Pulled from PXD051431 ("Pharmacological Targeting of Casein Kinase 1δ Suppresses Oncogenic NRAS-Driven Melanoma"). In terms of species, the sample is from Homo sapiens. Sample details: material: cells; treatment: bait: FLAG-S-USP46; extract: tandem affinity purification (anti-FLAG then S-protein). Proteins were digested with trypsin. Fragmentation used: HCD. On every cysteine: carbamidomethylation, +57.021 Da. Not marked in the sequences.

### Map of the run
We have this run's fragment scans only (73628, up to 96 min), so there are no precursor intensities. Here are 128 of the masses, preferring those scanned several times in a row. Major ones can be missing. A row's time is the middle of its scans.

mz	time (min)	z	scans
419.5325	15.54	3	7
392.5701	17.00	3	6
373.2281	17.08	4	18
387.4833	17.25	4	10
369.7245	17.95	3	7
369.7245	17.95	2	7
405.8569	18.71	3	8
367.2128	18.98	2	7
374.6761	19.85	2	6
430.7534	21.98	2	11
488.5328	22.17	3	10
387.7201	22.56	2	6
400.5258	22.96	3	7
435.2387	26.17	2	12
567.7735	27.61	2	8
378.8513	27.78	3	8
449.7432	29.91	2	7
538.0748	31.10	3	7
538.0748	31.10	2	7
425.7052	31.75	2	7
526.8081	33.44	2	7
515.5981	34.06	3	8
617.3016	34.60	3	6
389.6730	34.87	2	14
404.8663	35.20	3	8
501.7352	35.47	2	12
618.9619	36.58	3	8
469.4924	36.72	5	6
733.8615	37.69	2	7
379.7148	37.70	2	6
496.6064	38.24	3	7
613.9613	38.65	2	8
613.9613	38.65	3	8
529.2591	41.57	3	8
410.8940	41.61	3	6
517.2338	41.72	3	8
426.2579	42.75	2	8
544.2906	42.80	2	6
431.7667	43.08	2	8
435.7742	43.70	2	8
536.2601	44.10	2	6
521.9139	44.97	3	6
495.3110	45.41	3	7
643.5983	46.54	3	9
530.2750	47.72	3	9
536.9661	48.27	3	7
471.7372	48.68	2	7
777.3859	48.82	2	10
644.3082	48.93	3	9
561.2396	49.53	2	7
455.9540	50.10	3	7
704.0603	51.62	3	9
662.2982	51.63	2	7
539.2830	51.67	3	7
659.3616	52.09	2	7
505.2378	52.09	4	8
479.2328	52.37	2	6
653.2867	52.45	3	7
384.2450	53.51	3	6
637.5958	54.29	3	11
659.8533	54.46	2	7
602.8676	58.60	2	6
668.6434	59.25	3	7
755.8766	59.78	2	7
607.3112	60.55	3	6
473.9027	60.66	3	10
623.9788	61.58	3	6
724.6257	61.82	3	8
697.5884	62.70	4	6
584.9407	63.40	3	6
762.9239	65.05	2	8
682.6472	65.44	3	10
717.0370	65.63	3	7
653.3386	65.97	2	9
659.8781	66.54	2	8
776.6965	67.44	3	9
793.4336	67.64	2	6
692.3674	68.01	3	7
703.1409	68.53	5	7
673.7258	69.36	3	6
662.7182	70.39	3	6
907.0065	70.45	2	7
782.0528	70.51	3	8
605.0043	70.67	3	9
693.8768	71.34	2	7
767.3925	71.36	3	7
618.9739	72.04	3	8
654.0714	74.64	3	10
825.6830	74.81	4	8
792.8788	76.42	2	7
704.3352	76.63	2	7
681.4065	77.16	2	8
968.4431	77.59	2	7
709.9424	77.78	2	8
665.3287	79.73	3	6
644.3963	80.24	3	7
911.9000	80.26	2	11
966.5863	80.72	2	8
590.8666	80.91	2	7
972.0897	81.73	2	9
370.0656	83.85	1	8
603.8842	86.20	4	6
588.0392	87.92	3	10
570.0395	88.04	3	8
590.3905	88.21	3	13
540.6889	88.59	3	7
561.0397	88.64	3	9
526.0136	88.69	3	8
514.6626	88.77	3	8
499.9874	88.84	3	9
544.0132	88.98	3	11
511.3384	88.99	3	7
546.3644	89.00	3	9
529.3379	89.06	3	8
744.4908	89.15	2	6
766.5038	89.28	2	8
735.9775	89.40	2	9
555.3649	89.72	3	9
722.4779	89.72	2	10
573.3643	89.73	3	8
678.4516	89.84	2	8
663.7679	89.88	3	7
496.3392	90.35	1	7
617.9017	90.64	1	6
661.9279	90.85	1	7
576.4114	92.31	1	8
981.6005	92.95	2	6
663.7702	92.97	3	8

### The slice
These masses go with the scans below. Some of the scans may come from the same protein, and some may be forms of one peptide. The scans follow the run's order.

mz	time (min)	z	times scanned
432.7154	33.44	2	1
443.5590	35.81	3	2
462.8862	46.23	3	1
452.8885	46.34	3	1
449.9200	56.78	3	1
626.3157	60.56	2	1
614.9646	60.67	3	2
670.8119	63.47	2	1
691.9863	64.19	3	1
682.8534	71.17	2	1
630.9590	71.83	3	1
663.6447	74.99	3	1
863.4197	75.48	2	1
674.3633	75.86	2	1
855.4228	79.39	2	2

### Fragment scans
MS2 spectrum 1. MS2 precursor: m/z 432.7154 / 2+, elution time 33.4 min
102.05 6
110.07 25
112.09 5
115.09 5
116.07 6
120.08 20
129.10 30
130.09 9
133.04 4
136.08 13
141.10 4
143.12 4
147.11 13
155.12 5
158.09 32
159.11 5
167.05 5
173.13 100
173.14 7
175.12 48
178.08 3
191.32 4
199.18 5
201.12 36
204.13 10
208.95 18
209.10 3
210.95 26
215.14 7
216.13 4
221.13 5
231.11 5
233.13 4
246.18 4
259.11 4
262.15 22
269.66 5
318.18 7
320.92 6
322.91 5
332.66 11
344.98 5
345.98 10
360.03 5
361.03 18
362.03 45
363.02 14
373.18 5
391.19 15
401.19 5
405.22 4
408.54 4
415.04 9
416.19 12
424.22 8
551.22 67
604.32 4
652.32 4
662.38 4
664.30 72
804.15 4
Peptide candidates:
- SLICESR [0.98]
Peak identities:
* 175.12 = y1
* 262.15 = y2
* 391.19 = y3
* 551.22 = y4
* 664.30 = y5
* 332.66 = y5²⁺
* 201.12 = b2
* 158.09 = y1-NH3
* 373.18 = y3-H2O
* 173.13 = a2
* 102.05 = imm(E)
* 112.09 = imm(R-NH3)
* 133.04 = imm(C(cam))

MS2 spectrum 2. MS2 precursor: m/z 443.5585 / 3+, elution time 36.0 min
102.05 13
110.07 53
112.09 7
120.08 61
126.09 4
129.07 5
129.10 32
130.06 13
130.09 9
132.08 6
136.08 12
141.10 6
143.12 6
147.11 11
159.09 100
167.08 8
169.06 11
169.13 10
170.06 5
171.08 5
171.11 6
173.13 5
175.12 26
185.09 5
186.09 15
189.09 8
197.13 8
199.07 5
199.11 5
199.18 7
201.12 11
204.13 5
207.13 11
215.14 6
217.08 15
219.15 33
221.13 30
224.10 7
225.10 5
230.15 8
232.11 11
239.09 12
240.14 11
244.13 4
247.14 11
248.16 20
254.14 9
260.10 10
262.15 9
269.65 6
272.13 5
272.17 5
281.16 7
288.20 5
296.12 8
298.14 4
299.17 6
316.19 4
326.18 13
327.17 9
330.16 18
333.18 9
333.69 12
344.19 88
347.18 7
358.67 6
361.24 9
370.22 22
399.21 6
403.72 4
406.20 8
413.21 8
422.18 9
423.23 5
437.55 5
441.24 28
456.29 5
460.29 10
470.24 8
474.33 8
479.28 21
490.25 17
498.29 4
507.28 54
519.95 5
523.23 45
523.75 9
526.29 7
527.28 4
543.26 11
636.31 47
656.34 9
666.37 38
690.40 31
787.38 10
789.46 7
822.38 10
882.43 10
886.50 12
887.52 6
Peptide candidates:
- RVNHWLTCSR [0.99]
Peak identities:
* 175.12 = y1
* 262.15 = y2
* 422.18 = y3
* 523.23 = y4
* 636.31 = y5
* 822.38 = y6
* 370.22 = b3
* 507.28 = b4
* 254.14 = b4²⁺
* 347.18 = b5²⁺
* 403.72 = b6²⁺
* 120.08 = b2-NH3²⁺
* 490.25 = b4-NH3
* 479.28 = a4
* 437.55 = p-H2O³⁺
* 110.07 = imm(H)
* 112.09 = imm(R-NH3)
* 159.09 = imm(W)

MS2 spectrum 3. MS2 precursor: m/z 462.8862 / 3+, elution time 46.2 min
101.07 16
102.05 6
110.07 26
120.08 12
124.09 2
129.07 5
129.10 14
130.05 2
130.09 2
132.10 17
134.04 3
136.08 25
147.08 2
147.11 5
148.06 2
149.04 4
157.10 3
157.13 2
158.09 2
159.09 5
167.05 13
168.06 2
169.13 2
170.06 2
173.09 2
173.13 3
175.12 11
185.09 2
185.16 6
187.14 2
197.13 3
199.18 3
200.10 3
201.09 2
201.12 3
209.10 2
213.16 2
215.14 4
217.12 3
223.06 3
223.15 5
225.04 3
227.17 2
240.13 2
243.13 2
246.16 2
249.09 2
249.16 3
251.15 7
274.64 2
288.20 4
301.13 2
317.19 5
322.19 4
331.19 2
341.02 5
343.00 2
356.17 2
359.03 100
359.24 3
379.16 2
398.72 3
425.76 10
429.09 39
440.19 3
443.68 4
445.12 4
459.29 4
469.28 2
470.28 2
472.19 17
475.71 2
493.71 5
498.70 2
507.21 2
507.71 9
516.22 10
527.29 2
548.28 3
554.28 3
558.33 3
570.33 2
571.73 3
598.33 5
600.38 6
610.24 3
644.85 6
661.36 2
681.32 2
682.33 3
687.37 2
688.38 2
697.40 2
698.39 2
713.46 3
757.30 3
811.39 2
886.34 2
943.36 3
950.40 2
Peptide candidates:
- M[+15.9949]TSHHFEGAQIL [0.80]
Peak identities:
* 132.10 = y1
* 249.09 = b2
* 610.24 = b5
* 757.30 = b6
* 379.16 = b6²⁺
* 886.34 = b7
* 443.68 = b7²⁺
* 943.36 = b8
* 472.19 = b8²⁺
* 507.71 = b9²⁺
* 571.73 = b10²⁺
* 227.17 = y2-H2O
* 185.09 = b2-CH4SO
* 498.70 = b9-H2O²⁺
* 101.07 = imm(Q)
* 102.05 = imm(E)
* 110.07 = imm(H)
* 120.08 = imm(F)

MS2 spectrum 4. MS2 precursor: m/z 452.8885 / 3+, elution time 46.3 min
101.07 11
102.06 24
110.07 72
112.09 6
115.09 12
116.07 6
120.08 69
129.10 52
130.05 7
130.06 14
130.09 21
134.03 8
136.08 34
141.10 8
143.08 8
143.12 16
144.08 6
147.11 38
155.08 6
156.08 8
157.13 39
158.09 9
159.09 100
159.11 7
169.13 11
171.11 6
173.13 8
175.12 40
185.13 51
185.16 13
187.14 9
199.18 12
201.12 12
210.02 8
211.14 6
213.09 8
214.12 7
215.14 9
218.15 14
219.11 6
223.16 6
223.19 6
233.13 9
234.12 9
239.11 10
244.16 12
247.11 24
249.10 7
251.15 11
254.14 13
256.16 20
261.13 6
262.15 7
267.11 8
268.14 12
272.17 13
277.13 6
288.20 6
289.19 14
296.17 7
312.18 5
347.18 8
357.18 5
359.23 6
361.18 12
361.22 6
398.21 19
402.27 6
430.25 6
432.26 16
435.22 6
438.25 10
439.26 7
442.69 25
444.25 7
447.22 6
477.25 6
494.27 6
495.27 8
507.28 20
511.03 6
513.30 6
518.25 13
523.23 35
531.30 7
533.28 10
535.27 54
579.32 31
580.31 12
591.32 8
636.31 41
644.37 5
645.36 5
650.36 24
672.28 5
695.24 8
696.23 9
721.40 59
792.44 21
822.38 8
Against scan 2, this peptide measures about 27.99 Da heavier. Shared peaks include that scan's y1, y2, y4, y5 and y6. Shifted by that mass, divided by the ion's charge: that scan's b3 to 398.21, b4 to 535.27, b4²⁺ to 268.14, b5²⁺ to 361.18.
Peptide candidates:
- [+27.9949]-RVNHWLTCSR [0.75]
Peak identities:
* 175.12 = y1
* 262.15 = y2
* 523.23 = y4
* 636.31 = y5
* 822.38 = y6
* 398.21 = b3
* 535.27 = b4
* 268.14 = b4²⁺
* 361.18 = b5²⁺
* 158.09 = y1-NH3
* 518.25 = b4-NH3
* 507.28 = a4
* 447.22 = p-NH3³⁺
* 110.07 = imm(H)
* 112.09 = imm(R-NH3)
* 159.09 = imm(W)

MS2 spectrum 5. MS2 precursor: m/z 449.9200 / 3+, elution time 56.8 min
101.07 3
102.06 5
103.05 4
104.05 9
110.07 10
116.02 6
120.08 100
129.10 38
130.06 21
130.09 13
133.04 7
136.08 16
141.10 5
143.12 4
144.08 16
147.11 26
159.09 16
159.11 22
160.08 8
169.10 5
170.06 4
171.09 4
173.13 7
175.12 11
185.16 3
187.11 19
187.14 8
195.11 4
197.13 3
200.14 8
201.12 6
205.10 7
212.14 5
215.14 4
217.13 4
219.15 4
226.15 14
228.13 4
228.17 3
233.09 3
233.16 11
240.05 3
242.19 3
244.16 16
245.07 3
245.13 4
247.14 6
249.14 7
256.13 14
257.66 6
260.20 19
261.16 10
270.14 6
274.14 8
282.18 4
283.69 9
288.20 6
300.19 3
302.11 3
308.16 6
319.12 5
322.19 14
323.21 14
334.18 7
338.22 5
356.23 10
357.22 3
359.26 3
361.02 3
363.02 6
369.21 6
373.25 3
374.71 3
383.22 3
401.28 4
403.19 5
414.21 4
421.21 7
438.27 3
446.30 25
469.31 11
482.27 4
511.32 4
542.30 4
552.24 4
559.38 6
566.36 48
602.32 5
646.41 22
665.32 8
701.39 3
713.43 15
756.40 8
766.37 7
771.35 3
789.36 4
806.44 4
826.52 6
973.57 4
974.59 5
Peptide candidates:
- KVQWCSLSVIK [0.99]
Peak identities:
* 147.11 = y1
* 260.20 = y2
* 359.26 = y3
* 446.30 = y4
* 559.38 = y5
* 646.41 = y6
* 806.44 = y7
* 228.17 = b2
* 356.23 = b3
* 542.30 = b4
* 789.36 = b6
* 129.10 = y1-H2O
* 130.09 = y1-NH3
* 242.19 = y2-H2O
* 215.14 = y4-NH3²⁺
* 338.22 = b3-H2O
* 771.35 = b6-H2O
* 101.07 = imm(Q)
* 133.04 = imm(C(cam))
* 159.09 = imm(W)

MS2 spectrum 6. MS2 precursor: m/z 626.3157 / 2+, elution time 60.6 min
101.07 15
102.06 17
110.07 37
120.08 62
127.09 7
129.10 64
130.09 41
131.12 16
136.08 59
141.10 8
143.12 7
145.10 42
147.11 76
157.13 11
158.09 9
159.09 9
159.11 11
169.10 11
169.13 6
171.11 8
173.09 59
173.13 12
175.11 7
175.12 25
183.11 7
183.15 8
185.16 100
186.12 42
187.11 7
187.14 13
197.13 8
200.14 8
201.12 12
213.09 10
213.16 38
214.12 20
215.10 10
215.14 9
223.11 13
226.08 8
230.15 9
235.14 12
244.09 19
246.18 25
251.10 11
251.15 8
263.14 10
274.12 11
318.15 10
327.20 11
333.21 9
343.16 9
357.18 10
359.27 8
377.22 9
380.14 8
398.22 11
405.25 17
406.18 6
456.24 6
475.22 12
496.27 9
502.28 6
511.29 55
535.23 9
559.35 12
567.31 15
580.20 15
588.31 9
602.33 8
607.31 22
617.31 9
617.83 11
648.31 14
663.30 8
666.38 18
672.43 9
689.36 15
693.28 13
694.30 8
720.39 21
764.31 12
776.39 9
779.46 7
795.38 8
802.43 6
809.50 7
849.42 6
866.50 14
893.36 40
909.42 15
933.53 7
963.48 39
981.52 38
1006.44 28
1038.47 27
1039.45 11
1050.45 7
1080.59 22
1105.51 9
Peptide candidates:
- [+27.9949]-SDPDHLAELVK [0.60]
- S[+27.9949]DPDHLAELVK [0.20]
Peak identities, taking the likeliest candidate:
* 147.11 = y1
* 246.18 = y2
* 359.27 = y3
* 559.35 = y5
* 672.43 = y6
* 809.50 = y7
* 405.25 = y7²⁺
* 511.29 = y9²⁺
* 580.20 = b5
* 693.28 = b6
* 764.31 = b7
* 893.36 = b8
* 1006.44 = b9
* 1105.51 = b10
* 129.10 = y1-H2O
* 130.09 = y1-NH3
* 502.28 = y9-H2O²⁺
* 617.31 = p-H2O²⁺
* 102.06 = imm(E)
* 110.07 = imm(H)

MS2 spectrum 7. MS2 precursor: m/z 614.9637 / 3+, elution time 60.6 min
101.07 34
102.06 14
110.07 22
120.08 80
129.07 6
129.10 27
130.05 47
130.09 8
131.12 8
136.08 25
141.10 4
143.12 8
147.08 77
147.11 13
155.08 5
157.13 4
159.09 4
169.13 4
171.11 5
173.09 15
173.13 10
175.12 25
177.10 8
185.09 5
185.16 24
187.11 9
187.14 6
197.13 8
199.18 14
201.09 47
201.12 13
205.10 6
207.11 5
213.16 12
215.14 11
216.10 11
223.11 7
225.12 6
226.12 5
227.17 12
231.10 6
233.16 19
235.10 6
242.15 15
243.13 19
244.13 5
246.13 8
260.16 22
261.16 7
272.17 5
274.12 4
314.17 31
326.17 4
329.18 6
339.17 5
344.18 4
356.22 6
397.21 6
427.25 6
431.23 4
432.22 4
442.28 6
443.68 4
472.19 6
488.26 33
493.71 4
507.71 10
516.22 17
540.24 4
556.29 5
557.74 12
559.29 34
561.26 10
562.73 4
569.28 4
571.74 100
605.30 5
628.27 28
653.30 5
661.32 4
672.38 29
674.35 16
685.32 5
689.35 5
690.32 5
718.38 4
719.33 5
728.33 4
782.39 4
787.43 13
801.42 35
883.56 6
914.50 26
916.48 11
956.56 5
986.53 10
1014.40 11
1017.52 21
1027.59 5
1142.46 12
Peptide candidates:
- M[+15.9949]TSHHFEGAQILSQLQ [0.98]
Peak identities:
* 147.08 = y1
* 260.16 = y2
* 443.68 = b7²⁺
* 472.19 = b8²⁺
* 1014.40 = b9
* 507.71 = b9²⁺
* 1142.46 = b10
* 571.74 = b10²⁺
* 628.27 = b11²⁺
* 728.33 = b13²⁺
* 129.07 = y1-H2O
* 130.05 = y1-NH3
* 242.15 = y2-H2O
* 243.13 = y2-NH3
* 185.09 = b2-CH4SO
* 562.73 = b10-H2O²⁺
* 719.33 = b13-H2O²⁺
* 329.18 = internal-LSQ
* 101.07 = imm(Q)
* 102.06 = imm(E)
* 110.07 = imm(H)
* 120.08 = imm(F)

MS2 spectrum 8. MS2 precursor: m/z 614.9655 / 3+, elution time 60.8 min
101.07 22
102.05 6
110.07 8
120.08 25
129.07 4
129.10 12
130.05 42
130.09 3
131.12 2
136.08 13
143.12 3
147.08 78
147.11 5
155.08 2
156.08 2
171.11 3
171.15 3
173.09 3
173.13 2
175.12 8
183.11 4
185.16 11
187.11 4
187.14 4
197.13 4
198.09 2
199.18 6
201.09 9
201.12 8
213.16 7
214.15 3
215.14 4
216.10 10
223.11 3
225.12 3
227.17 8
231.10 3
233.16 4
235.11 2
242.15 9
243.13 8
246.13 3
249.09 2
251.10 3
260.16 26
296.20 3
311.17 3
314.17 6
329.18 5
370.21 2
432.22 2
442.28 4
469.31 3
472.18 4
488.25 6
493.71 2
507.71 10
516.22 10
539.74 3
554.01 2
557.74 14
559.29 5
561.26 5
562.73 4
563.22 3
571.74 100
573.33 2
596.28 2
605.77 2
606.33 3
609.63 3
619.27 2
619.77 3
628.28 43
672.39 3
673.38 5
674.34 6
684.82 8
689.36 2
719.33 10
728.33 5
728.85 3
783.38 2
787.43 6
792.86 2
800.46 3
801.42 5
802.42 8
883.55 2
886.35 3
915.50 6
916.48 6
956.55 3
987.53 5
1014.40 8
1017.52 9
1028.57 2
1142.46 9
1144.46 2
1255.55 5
The same precursor as scan 7 and at about the same time. Shared peaks include scan 7's b9, b9²⁺, b10, b10²⁺, b11²⁺, b13²⁺, y1 and y2.
Peptide candidates:
- M[+15.9949]TSHHFEGAQILSQLQ [0.99]
Peak identities:
* 147.08 = y1
* 260.16 = y2
* 249.09 = b2
* 886.35 = b7
* 472.18 = b8²⁺
* 1014.40 = b9
* 507.71 = b9²⁺
* 1142.46 = b10
* 571.74 = b10²⁺
* 1255.55 = b11
* 628.28 = b11²⁺
* 684.82 = b12²⁺
* 728.33 = b13²⁺
* 129.07 = y1-H2O
* 130.05 = y1-NH3
* 242.15 = y2-H2O
* 243.13 = y2-NH3
* 370.21 = y3-H2O
* 562.73 = b10-H2O²⁺
* 563.22 = b10-NH3²⁺
* 619.27 = b11-H2O²⁺
* 619.77 = b11-NH3²⁺
* 719.33 = b13-H2O²⁺
* 173.13 = internal-LS-CO
* 183.11 = internal-LS-H2O
* 198.09 = internal-SQ-H2O
* 199.18 = internal-IL-CO
* 201.12 = internal-LS
* 216.10 = internal-SQ
* 227.17 = internal-IL
* 311.17 = internal-LSQ-H2O
* 329.18 = internal-LSQ
* 101.07 = imm(Q)
* 102.05 = imm(E)
* 110.07 = imm(H)
* 120.08 = imm(F)

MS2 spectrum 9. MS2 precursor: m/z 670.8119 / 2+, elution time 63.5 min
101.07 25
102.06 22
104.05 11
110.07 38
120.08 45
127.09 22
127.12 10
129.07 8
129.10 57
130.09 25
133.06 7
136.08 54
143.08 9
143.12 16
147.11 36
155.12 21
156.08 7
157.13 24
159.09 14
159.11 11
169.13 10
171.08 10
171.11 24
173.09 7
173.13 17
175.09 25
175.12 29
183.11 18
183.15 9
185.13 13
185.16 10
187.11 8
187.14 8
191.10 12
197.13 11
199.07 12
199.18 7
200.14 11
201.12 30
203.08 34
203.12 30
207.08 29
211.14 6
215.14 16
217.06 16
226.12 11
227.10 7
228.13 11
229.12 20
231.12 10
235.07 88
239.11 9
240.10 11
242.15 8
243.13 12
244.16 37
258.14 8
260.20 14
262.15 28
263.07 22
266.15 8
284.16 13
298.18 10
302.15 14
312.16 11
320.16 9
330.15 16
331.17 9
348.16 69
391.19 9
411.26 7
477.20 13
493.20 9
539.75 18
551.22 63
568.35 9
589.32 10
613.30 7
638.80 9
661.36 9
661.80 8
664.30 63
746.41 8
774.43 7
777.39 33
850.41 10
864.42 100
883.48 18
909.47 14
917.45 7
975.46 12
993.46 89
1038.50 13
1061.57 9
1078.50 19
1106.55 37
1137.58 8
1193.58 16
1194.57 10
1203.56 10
Relative to scan 1, the neutral mass is about 476.19 Da heavier. The peaks in common include scan 1's y1, y2, y3, y4 and y5.
Peptide candidates:
- M[+15.9949]SLESLICESR [0.99]
Peak identities:
* 175.12 = y1
* 262.15 = y2
* 391.19 = y3
* 551.22 = y4
* 664.30 = y5
* 777.39 = y6
* 864.42 = y7
* 993.46 = y8
* 1106.55 = y9
* 1193.58 = y10
* 235.07 = b2
* 348.16 = b3
* 477.20 = b4
* 975.46 = y8-H2O
* 171.08 = b2-CH4SO
* 217.06 = b2-H2O
* 284.16 = b3-CH4SO
* 330.15 = b3-H2O
* 207.08 = a2
* 320.16 = a3
* 661.80 = p-H2O²⁺
* 102.06 = imm(E)
* 104.05 = imm(M)

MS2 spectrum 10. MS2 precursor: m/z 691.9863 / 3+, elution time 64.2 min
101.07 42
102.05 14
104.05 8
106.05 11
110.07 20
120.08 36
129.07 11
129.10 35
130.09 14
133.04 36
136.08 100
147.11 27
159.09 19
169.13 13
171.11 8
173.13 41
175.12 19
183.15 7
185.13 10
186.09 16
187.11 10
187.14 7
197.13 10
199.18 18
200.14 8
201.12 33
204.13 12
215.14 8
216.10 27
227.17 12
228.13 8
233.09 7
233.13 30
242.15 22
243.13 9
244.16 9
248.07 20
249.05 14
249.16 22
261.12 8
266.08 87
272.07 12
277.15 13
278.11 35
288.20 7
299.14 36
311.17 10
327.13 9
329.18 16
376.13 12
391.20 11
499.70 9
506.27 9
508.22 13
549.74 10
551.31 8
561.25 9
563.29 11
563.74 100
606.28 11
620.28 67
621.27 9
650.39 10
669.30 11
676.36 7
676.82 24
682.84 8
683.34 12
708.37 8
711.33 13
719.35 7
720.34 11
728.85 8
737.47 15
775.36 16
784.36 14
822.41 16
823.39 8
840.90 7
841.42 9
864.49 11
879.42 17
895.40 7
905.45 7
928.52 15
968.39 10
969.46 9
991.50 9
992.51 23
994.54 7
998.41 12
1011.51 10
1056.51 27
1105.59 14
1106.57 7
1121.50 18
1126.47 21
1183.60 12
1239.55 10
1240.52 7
Peptide candidates:
- MTSHHFEGAQILSQLQCS [0.99]
Peak identities:
* 106.05 = y1
* 266.08 = y2
* 233.09 = b2
* 998.41 = b9
* 499.70 = b9²⁺
* 1126.47 = b10
* 563.74 = b10²⁺
* 1239.55 = b11
* 620.28 = b11²⁺
* 676.82 = b12²⁺
* 720.34 = b13²⁺
* 784.36 = b14²⁺
* 840.90 = b15²⁺
* 248.07 = y2-H2O
* 376.13 = y3-H2O
* 711.33 = b13-H2O²⁺
* 775.36 = b14-H2O²⁺
* 311.17 = internal-LSQ-H2O
* 329.18 = internal-LSQ
* 101.07 = imm(Q)
* 102.05 = imm(E)
* 104.05 = imm(M)
* 110.07 = imm(H)
* 120.08 = imm(F)
* 133.04 = imm(C(cam))

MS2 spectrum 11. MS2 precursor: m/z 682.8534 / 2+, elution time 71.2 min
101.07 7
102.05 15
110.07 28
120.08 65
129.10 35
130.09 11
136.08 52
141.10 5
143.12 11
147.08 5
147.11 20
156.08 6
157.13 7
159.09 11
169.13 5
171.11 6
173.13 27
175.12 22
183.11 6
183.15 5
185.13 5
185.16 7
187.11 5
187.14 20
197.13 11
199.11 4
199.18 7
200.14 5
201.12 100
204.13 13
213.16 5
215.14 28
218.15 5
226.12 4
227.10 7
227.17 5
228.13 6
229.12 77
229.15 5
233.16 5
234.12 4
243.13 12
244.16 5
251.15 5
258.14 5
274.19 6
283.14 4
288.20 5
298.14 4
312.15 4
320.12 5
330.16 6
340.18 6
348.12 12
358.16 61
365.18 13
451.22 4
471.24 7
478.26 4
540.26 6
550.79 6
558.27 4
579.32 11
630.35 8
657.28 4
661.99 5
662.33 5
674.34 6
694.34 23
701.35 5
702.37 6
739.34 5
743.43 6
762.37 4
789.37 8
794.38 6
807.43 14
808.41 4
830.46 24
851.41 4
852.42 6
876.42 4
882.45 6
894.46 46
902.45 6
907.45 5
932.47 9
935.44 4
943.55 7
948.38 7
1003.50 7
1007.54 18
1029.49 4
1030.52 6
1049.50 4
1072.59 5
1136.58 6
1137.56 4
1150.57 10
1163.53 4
Peptide candidates:
- N[+0.9840]LEISIDTLM[+15.9949]AK [0.98]
Peak identities:
* 147.11 = y1
* 218.15 = y2
* 365.18 = y3
* 478.26 = y4
* 579.32 = y5
* 694.34 = y6
* 807.43 = y7
* 894.46 = y8
* 1007.54 = y9
* 1136.58 = y10
* 229.12 = b2
* 358.16 = b3
* 471.24 = b4
* 558.27 = b5
* 129.10 = y1-H2O
* 130.09 = y1-NH3
* 200.14 = y2-H2O
* 830.46 = y8-CH4SO
* 943.55 = y9-CH4SO
* 1072.59 = y10-CH4SO
* 540.26 = b5-H2O
* 201.12 = a2
* 330.16 = a3
* 674.34 = p-NH3²⁺
* 102.05 = imm(E)

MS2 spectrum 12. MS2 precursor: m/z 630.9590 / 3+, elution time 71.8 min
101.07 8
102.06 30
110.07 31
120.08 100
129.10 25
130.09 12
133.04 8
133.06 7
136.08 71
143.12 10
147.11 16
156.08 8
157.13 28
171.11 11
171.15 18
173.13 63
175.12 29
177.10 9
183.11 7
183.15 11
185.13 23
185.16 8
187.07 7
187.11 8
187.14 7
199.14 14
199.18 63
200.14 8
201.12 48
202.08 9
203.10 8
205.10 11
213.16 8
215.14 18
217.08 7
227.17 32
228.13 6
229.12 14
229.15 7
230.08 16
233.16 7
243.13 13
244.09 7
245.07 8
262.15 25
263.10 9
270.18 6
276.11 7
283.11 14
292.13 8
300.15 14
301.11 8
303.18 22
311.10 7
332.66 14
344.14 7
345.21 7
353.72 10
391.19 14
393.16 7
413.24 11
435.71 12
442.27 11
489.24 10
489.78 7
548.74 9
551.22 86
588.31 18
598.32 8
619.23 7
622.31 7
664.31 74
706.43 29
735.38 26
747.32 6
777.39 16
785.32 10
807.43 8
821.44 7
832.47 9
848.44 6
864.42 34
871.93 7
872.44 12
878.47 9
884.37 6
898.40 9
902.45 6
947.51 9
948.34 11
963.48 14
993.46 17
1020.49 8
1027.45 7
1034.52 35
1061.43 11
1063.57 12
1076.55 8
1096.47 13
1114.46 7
Relative to scan 9, this peptide measures about 550.25 Da heavier. The peaks in common include scan 9's y1, y2, y3, y4, y5, y6, y7 and y8. Moved by the same mass: that scan's b2 to 785.32 (b7 here), b3 to 898.40 (b8 here), b4 to 1027.45 (b9 here).
Peptide candidates:
- NDALHM[+15.9949]SLESLICESR [0.99]
Peak identities:
* 175.12 = y1
* 262.15 = y2
* 391.19 = y3
* 551.22 = y4
* 276.11 = y4²⁺
* 664.31 = y5
* 332.66 = y5²⁺
* 777.39 = y6
* 864.42 = y7
* 993.46 = y8
* 230.08 = b2
* 301.11 = b3
* 785.32 = b7
* 393.16 = b7²⁺
* 898.40 = b8
* 1027.45 = b9
* 1096.47 = b10-H2O
* 548.74 = b10-H2O²⁺
* 202.08 = a2
* 300.15 = internal-DAL
* 102.06 = imm(E)
* 110.07 = imm(H)
* 133.04 = imm(C(cam))

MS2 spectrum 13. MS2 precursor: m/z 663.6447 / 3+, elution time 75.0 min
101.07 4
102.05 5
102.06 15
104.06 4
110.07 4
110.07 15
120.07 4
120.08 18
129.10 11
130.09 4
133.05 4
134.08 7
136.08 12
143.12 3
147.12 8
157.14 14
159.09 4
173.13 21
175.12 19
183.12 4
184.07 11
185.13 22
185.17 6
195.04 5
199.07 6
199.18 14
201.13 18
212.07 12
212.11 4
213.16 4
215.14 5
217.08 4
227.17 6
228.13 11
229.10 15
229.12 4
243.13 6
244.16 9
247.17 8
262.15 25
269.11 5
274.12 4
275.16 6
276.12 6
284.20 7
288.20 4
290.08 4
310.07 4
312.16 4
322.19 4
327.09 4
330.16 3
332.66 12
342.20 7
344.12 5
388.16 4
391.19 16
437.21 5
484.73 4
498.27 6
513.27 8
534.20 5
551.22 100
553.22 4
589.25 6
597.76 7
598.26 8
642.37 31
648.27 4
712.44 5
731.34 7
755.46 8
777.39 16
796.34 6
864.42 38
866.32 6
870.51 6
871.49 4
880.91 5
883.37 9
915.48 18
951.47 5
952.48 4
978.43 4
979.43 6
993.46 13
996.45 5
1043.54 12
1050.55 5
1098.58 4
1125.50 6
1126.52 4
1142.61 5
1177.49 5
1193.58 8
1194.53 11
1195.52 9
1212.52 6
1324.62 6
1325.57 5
Against scan 1, this peptide measures about 1124.50 Da heavier. Shared peaks include that scan's y2, y3, y4 and y5²⁺.
Peptide candidates:
- NNDALHMSLESLICESR [0.99]
Peak identities:
* 262.15 = y2
* 391.19 = y3
* 551.22 = y4
* 276.12 = y4²⁺
* 332.66 = y5²⁺
* 777.39 = y6
* 864.42 = y7
* 993.46 = y8
* 1193.58 = y10
* 1324.62 = y11
* 731.34 = y12²⁺
* 880.91 = y15²⁺
* 344.12 = b3
* 796.34 = b7
* 883.37 = b8
* 996.45 = b9
* 1125.50 = b10
* 1212.52 = b11
* 534.20 = y4-NH3
* 327.09 = b3-NH3
* 648.27 = b6-NH3
* 978.43 = b9-H2O
* 979.43 = b9-NH3
* 597.76 = b11-H2O²⁺
* 598.26 = b11-NH3²⁺
* 227.17 = internal-LI
* 243.13 = internal-LE
* 269.11 = internal-HM
* 274.12 = internal-IC
* 290.08 = internal-CE
* 322.19 = internal-ALH
* 330.16 = internal-SLE
* 437.21 = internal-DALH

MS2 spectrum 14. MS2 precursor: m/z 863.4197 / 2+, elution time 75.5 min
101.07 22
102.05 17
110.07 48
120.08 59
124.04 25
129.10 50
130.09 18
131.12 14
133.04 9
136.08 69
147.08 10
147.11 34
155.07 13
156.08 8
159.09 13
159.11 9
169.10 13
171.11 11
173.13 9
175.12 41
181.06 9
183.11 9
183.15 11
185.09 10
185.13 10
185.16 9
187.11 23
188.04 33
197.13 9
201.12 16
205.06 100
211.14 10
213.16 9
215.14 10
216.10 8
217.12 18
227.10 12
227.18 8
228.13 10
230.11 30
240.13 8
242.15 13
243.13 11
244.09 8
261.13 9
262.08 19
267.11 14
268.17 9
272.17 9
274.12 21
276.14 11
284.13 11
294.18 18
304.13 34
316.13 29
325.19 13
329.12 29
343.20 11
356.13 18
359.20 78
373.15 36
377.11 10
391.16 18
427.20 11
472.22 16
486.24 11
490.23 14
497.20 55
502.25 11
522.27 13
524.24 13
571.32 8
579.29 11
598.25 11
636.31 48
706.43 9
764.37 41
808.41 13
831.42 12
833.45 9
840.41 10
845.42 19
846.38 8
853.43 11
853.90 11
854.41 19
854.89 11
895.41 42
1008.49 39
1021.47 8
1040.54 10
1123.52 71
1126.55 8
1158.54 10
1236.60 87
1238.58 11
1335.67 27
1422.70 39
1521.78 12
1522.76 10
Peptide candidates:
- GM[+15.9949]VSVLDLMQGGYPSR [0.99]
Peak identities:
* 175.12 = y1
* 359.20 = y3
* 522.27 = y4
* 579.29 = y5
* 636.31 = y6
* 764.37 = y7
* 895.41 = y8
* 1008.49 = y9
* 1123.52 = y10
* 1236.60 = y11
* 1335.67 = y12
* 1422.70 = y13
* 1521.78 = y14
* 205.06 = b2
* 304.13 = b3
* 391.16 = b4
* 490.23 = b5
* 240.13 = b3-CH4SO
* 373.15 = b4-H2O
* 472.22 = b5-H2O
* 276.14 = a3
* 831.42 = p-CH4SO²⁺
* 854.41 = p-H2O²⁺
* 854.89 = p-NH3²⁺
* 159.11 = internal-VS-CO
* 169.10 = internal-VS-H2O
* 185.09 = internal-PS
* 185.16 = internal-VL-CO
* 187.11 = internal-VS
* 213.16 = internal-VL
* 101.07 = imm(Q)
* 136.08 = imm(Y)

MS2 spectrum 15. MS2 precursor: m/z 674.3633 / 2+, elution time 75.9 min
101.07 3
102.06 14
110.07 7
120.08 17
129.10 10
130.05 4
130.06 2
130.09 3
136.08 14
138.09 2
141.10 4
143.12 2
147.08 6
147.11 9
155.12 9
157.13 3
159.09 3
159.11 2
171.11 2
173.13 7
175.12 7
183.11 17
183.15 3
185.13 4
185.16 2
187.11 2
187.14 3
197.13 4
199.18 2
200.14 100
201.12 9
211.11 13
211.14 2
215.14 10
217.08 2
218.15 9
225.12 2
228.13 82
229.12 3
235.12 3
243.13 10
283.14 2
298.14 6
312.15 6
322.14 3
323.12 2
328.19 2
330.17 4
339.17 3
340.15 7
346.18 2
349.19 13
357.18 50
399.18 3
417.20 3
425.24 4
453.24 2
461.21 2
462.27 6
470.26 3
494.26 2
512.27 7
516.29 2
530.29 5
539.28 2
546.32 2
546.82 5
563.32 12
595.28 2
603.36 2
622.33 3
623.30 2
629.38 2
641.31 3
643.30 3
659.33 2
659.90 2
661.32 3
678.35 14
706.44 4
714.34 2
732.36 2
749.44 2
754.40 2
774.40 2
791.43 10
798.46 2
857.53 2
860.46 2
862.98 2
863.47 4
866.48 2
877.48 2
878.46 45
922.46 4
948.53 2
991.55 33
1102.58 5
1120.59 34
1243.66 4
Peptide candidates:
- NLEISIDTLMAK [0.99]
Peak identities:
* 147.11 = y1
* 218.15 = y2
* 349.19 = y3
* 462.27 = y4
* 563.32 = y5
* 678.35 = y6
* 791.43 = y7
* 878.46 = y8
* 991.55 = y9
* 1120.59 = y10
* 228.13 = b2
* 357.18 = b3
* 470.26 = b4
* 129.10 = y1-H2O
* 130.09 = y1-NH3
* 201.12 = y2-NH3
* 661.32 = y6-NH3
* 774.40 = y7-NH3
* 860.46 = y8-H2O
* 1102.58 = y10-H2O
* 211.11 = b2-NH3
* 339.17 = b3-H2O
* 340.15 = b3-NH3
* 453.24 = b4-NH3
* 539.28 = b5-H2O
* 200.14 = a2
* 187.14 = internal-TL-CO
* 197.13 = internal-TL-H2O
* 215.14 = internal-TL
* 217.08 = internal-DT
* 225.12 = internal-LE-H2O
* 229.12 = internal-ID
* 243.13 = internal-LE
* 312.15 = internal-EIS-H2O
* 330.17 = internal-EIS
* 346.18 = internal-TLM
* 417.20 = internal-SIDT
* 461.21 = internal-DTLM
* 102.06 = imm(E)

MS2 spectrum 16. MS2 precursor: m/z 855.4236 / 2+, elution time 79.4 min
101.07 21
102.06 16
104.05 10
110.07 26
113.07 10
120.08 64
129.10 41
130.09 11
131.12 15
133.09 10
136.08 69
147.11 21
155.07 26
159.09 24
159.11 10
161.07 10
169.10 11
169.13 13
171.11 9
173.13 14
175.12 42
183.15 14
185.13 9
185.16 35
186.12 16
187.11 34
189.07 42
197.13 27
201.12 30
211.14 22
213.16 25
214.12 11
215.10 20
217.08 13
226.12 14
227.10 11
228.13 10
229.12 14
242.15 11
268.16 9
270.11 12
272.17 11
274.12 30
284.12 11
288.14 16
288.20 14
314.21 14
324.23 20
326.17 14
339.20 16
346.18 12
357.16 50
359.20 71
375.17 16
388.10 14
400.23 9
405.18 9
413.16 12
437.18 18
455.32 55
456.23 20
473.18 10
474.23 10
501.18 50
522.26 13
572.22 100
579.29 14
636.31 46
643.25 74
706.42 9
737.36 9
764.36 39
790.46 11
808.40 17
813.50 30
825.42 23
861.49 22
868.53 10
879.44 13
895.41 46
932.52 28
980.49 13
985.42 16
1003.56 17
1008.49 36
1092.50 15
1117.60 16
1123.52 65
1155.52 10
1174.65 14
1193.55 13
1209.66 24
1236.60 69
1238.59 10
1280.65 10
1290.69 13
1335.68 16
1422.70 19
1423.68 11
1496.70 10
Relative to scan 14, the neutral mass is about 15.99 Da lighter. The peaks in common include scan 14's y6, y7, y8, y9, y10, y11, y12 and y13. Moved by the same mass: scan 14's b2 to 189.07, b3 to 288.14, b4 to 375.17, b5 to 474.23.
Peptide candidates:
- GMVSVLDLMQGGYPSR [0.99]
Peak identities:
* 175.12 = y1
* 359.20 = y3
* 522.26 = y4
* 579.29 = y5
* 636.31 = y6
* 764.36 = y7
* 895.41 = y8
* 1008.49 = y9
* 1123.52 = y10
* 1236.60 = y11
* 1335.68 = y12
* 1422.70 = y13
* 189.07 = b2
* 288.14 = b3
* 375.17 = b4
* 474.23 = b5
* 357.16 = b4-H2O
* 456.23 = b5-H2O
* 161.07 = a2
* 405.18 = internal-GYPS
* 101.07 = imm(Q)
* 104.05 = imm(M)
* 136.08 = imm(Y)

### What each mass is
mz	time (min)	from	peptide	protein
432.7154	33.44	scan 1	SLICESR	MYO6
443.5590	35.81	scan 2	RVNHWLTCSR	MYO6
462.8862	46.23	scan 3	M[+15.9949]TSHHFEGAQIL (uncertain)	MYO6, if the peptide is right
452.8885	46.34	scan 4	[+27.9949]-RVNHWLTCSR (uncertain)	MYO6, if the peptide is right
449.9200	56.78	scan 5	KVQWCSLSVIK	MYO6
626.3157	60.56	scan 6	[+27.9949]-SDPDHLAELVK (uncertain)	MYO6, if the peptide is right
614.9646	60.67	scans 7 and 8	M[+15.9949]TSHHFEGAQILSQLQ	MYO6
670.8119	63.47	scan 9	M[+15.9949]SLESLICESR	MYO6
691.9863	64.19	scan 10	MTSHHFEGAQILSQLQCS	MYO6
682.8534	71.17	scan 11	N[+0.9840]LEISIDTLM[+15.9949]AK	MYO6
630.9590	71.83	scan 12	NDALHM[+15.9949]SLESLICESR	MYO6
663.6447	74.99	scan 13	NNDALHMSLESLICESR	MYO6
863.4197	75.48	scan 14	GM[+15.9949]VSVLDLMQGGYPSR	MYO6
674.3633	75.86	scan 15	NLEISIDTLMAK	MYO6
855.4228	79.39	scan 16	GMVSVLDLMQGGYPSR	MYO6

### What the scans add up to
- Scans 1, 2, 5, 7, 8, 9, 10, 11, 12, 13, 14, 15 and 16: 10 peptides of Unconventional myosin-VI (MYO6, Q9UM54). These scans cover residues 597-613, 675-708, 783-792, 795-805 and 873-884 of its 1294 residues. Scans 3, 4 and 6 may belong here too.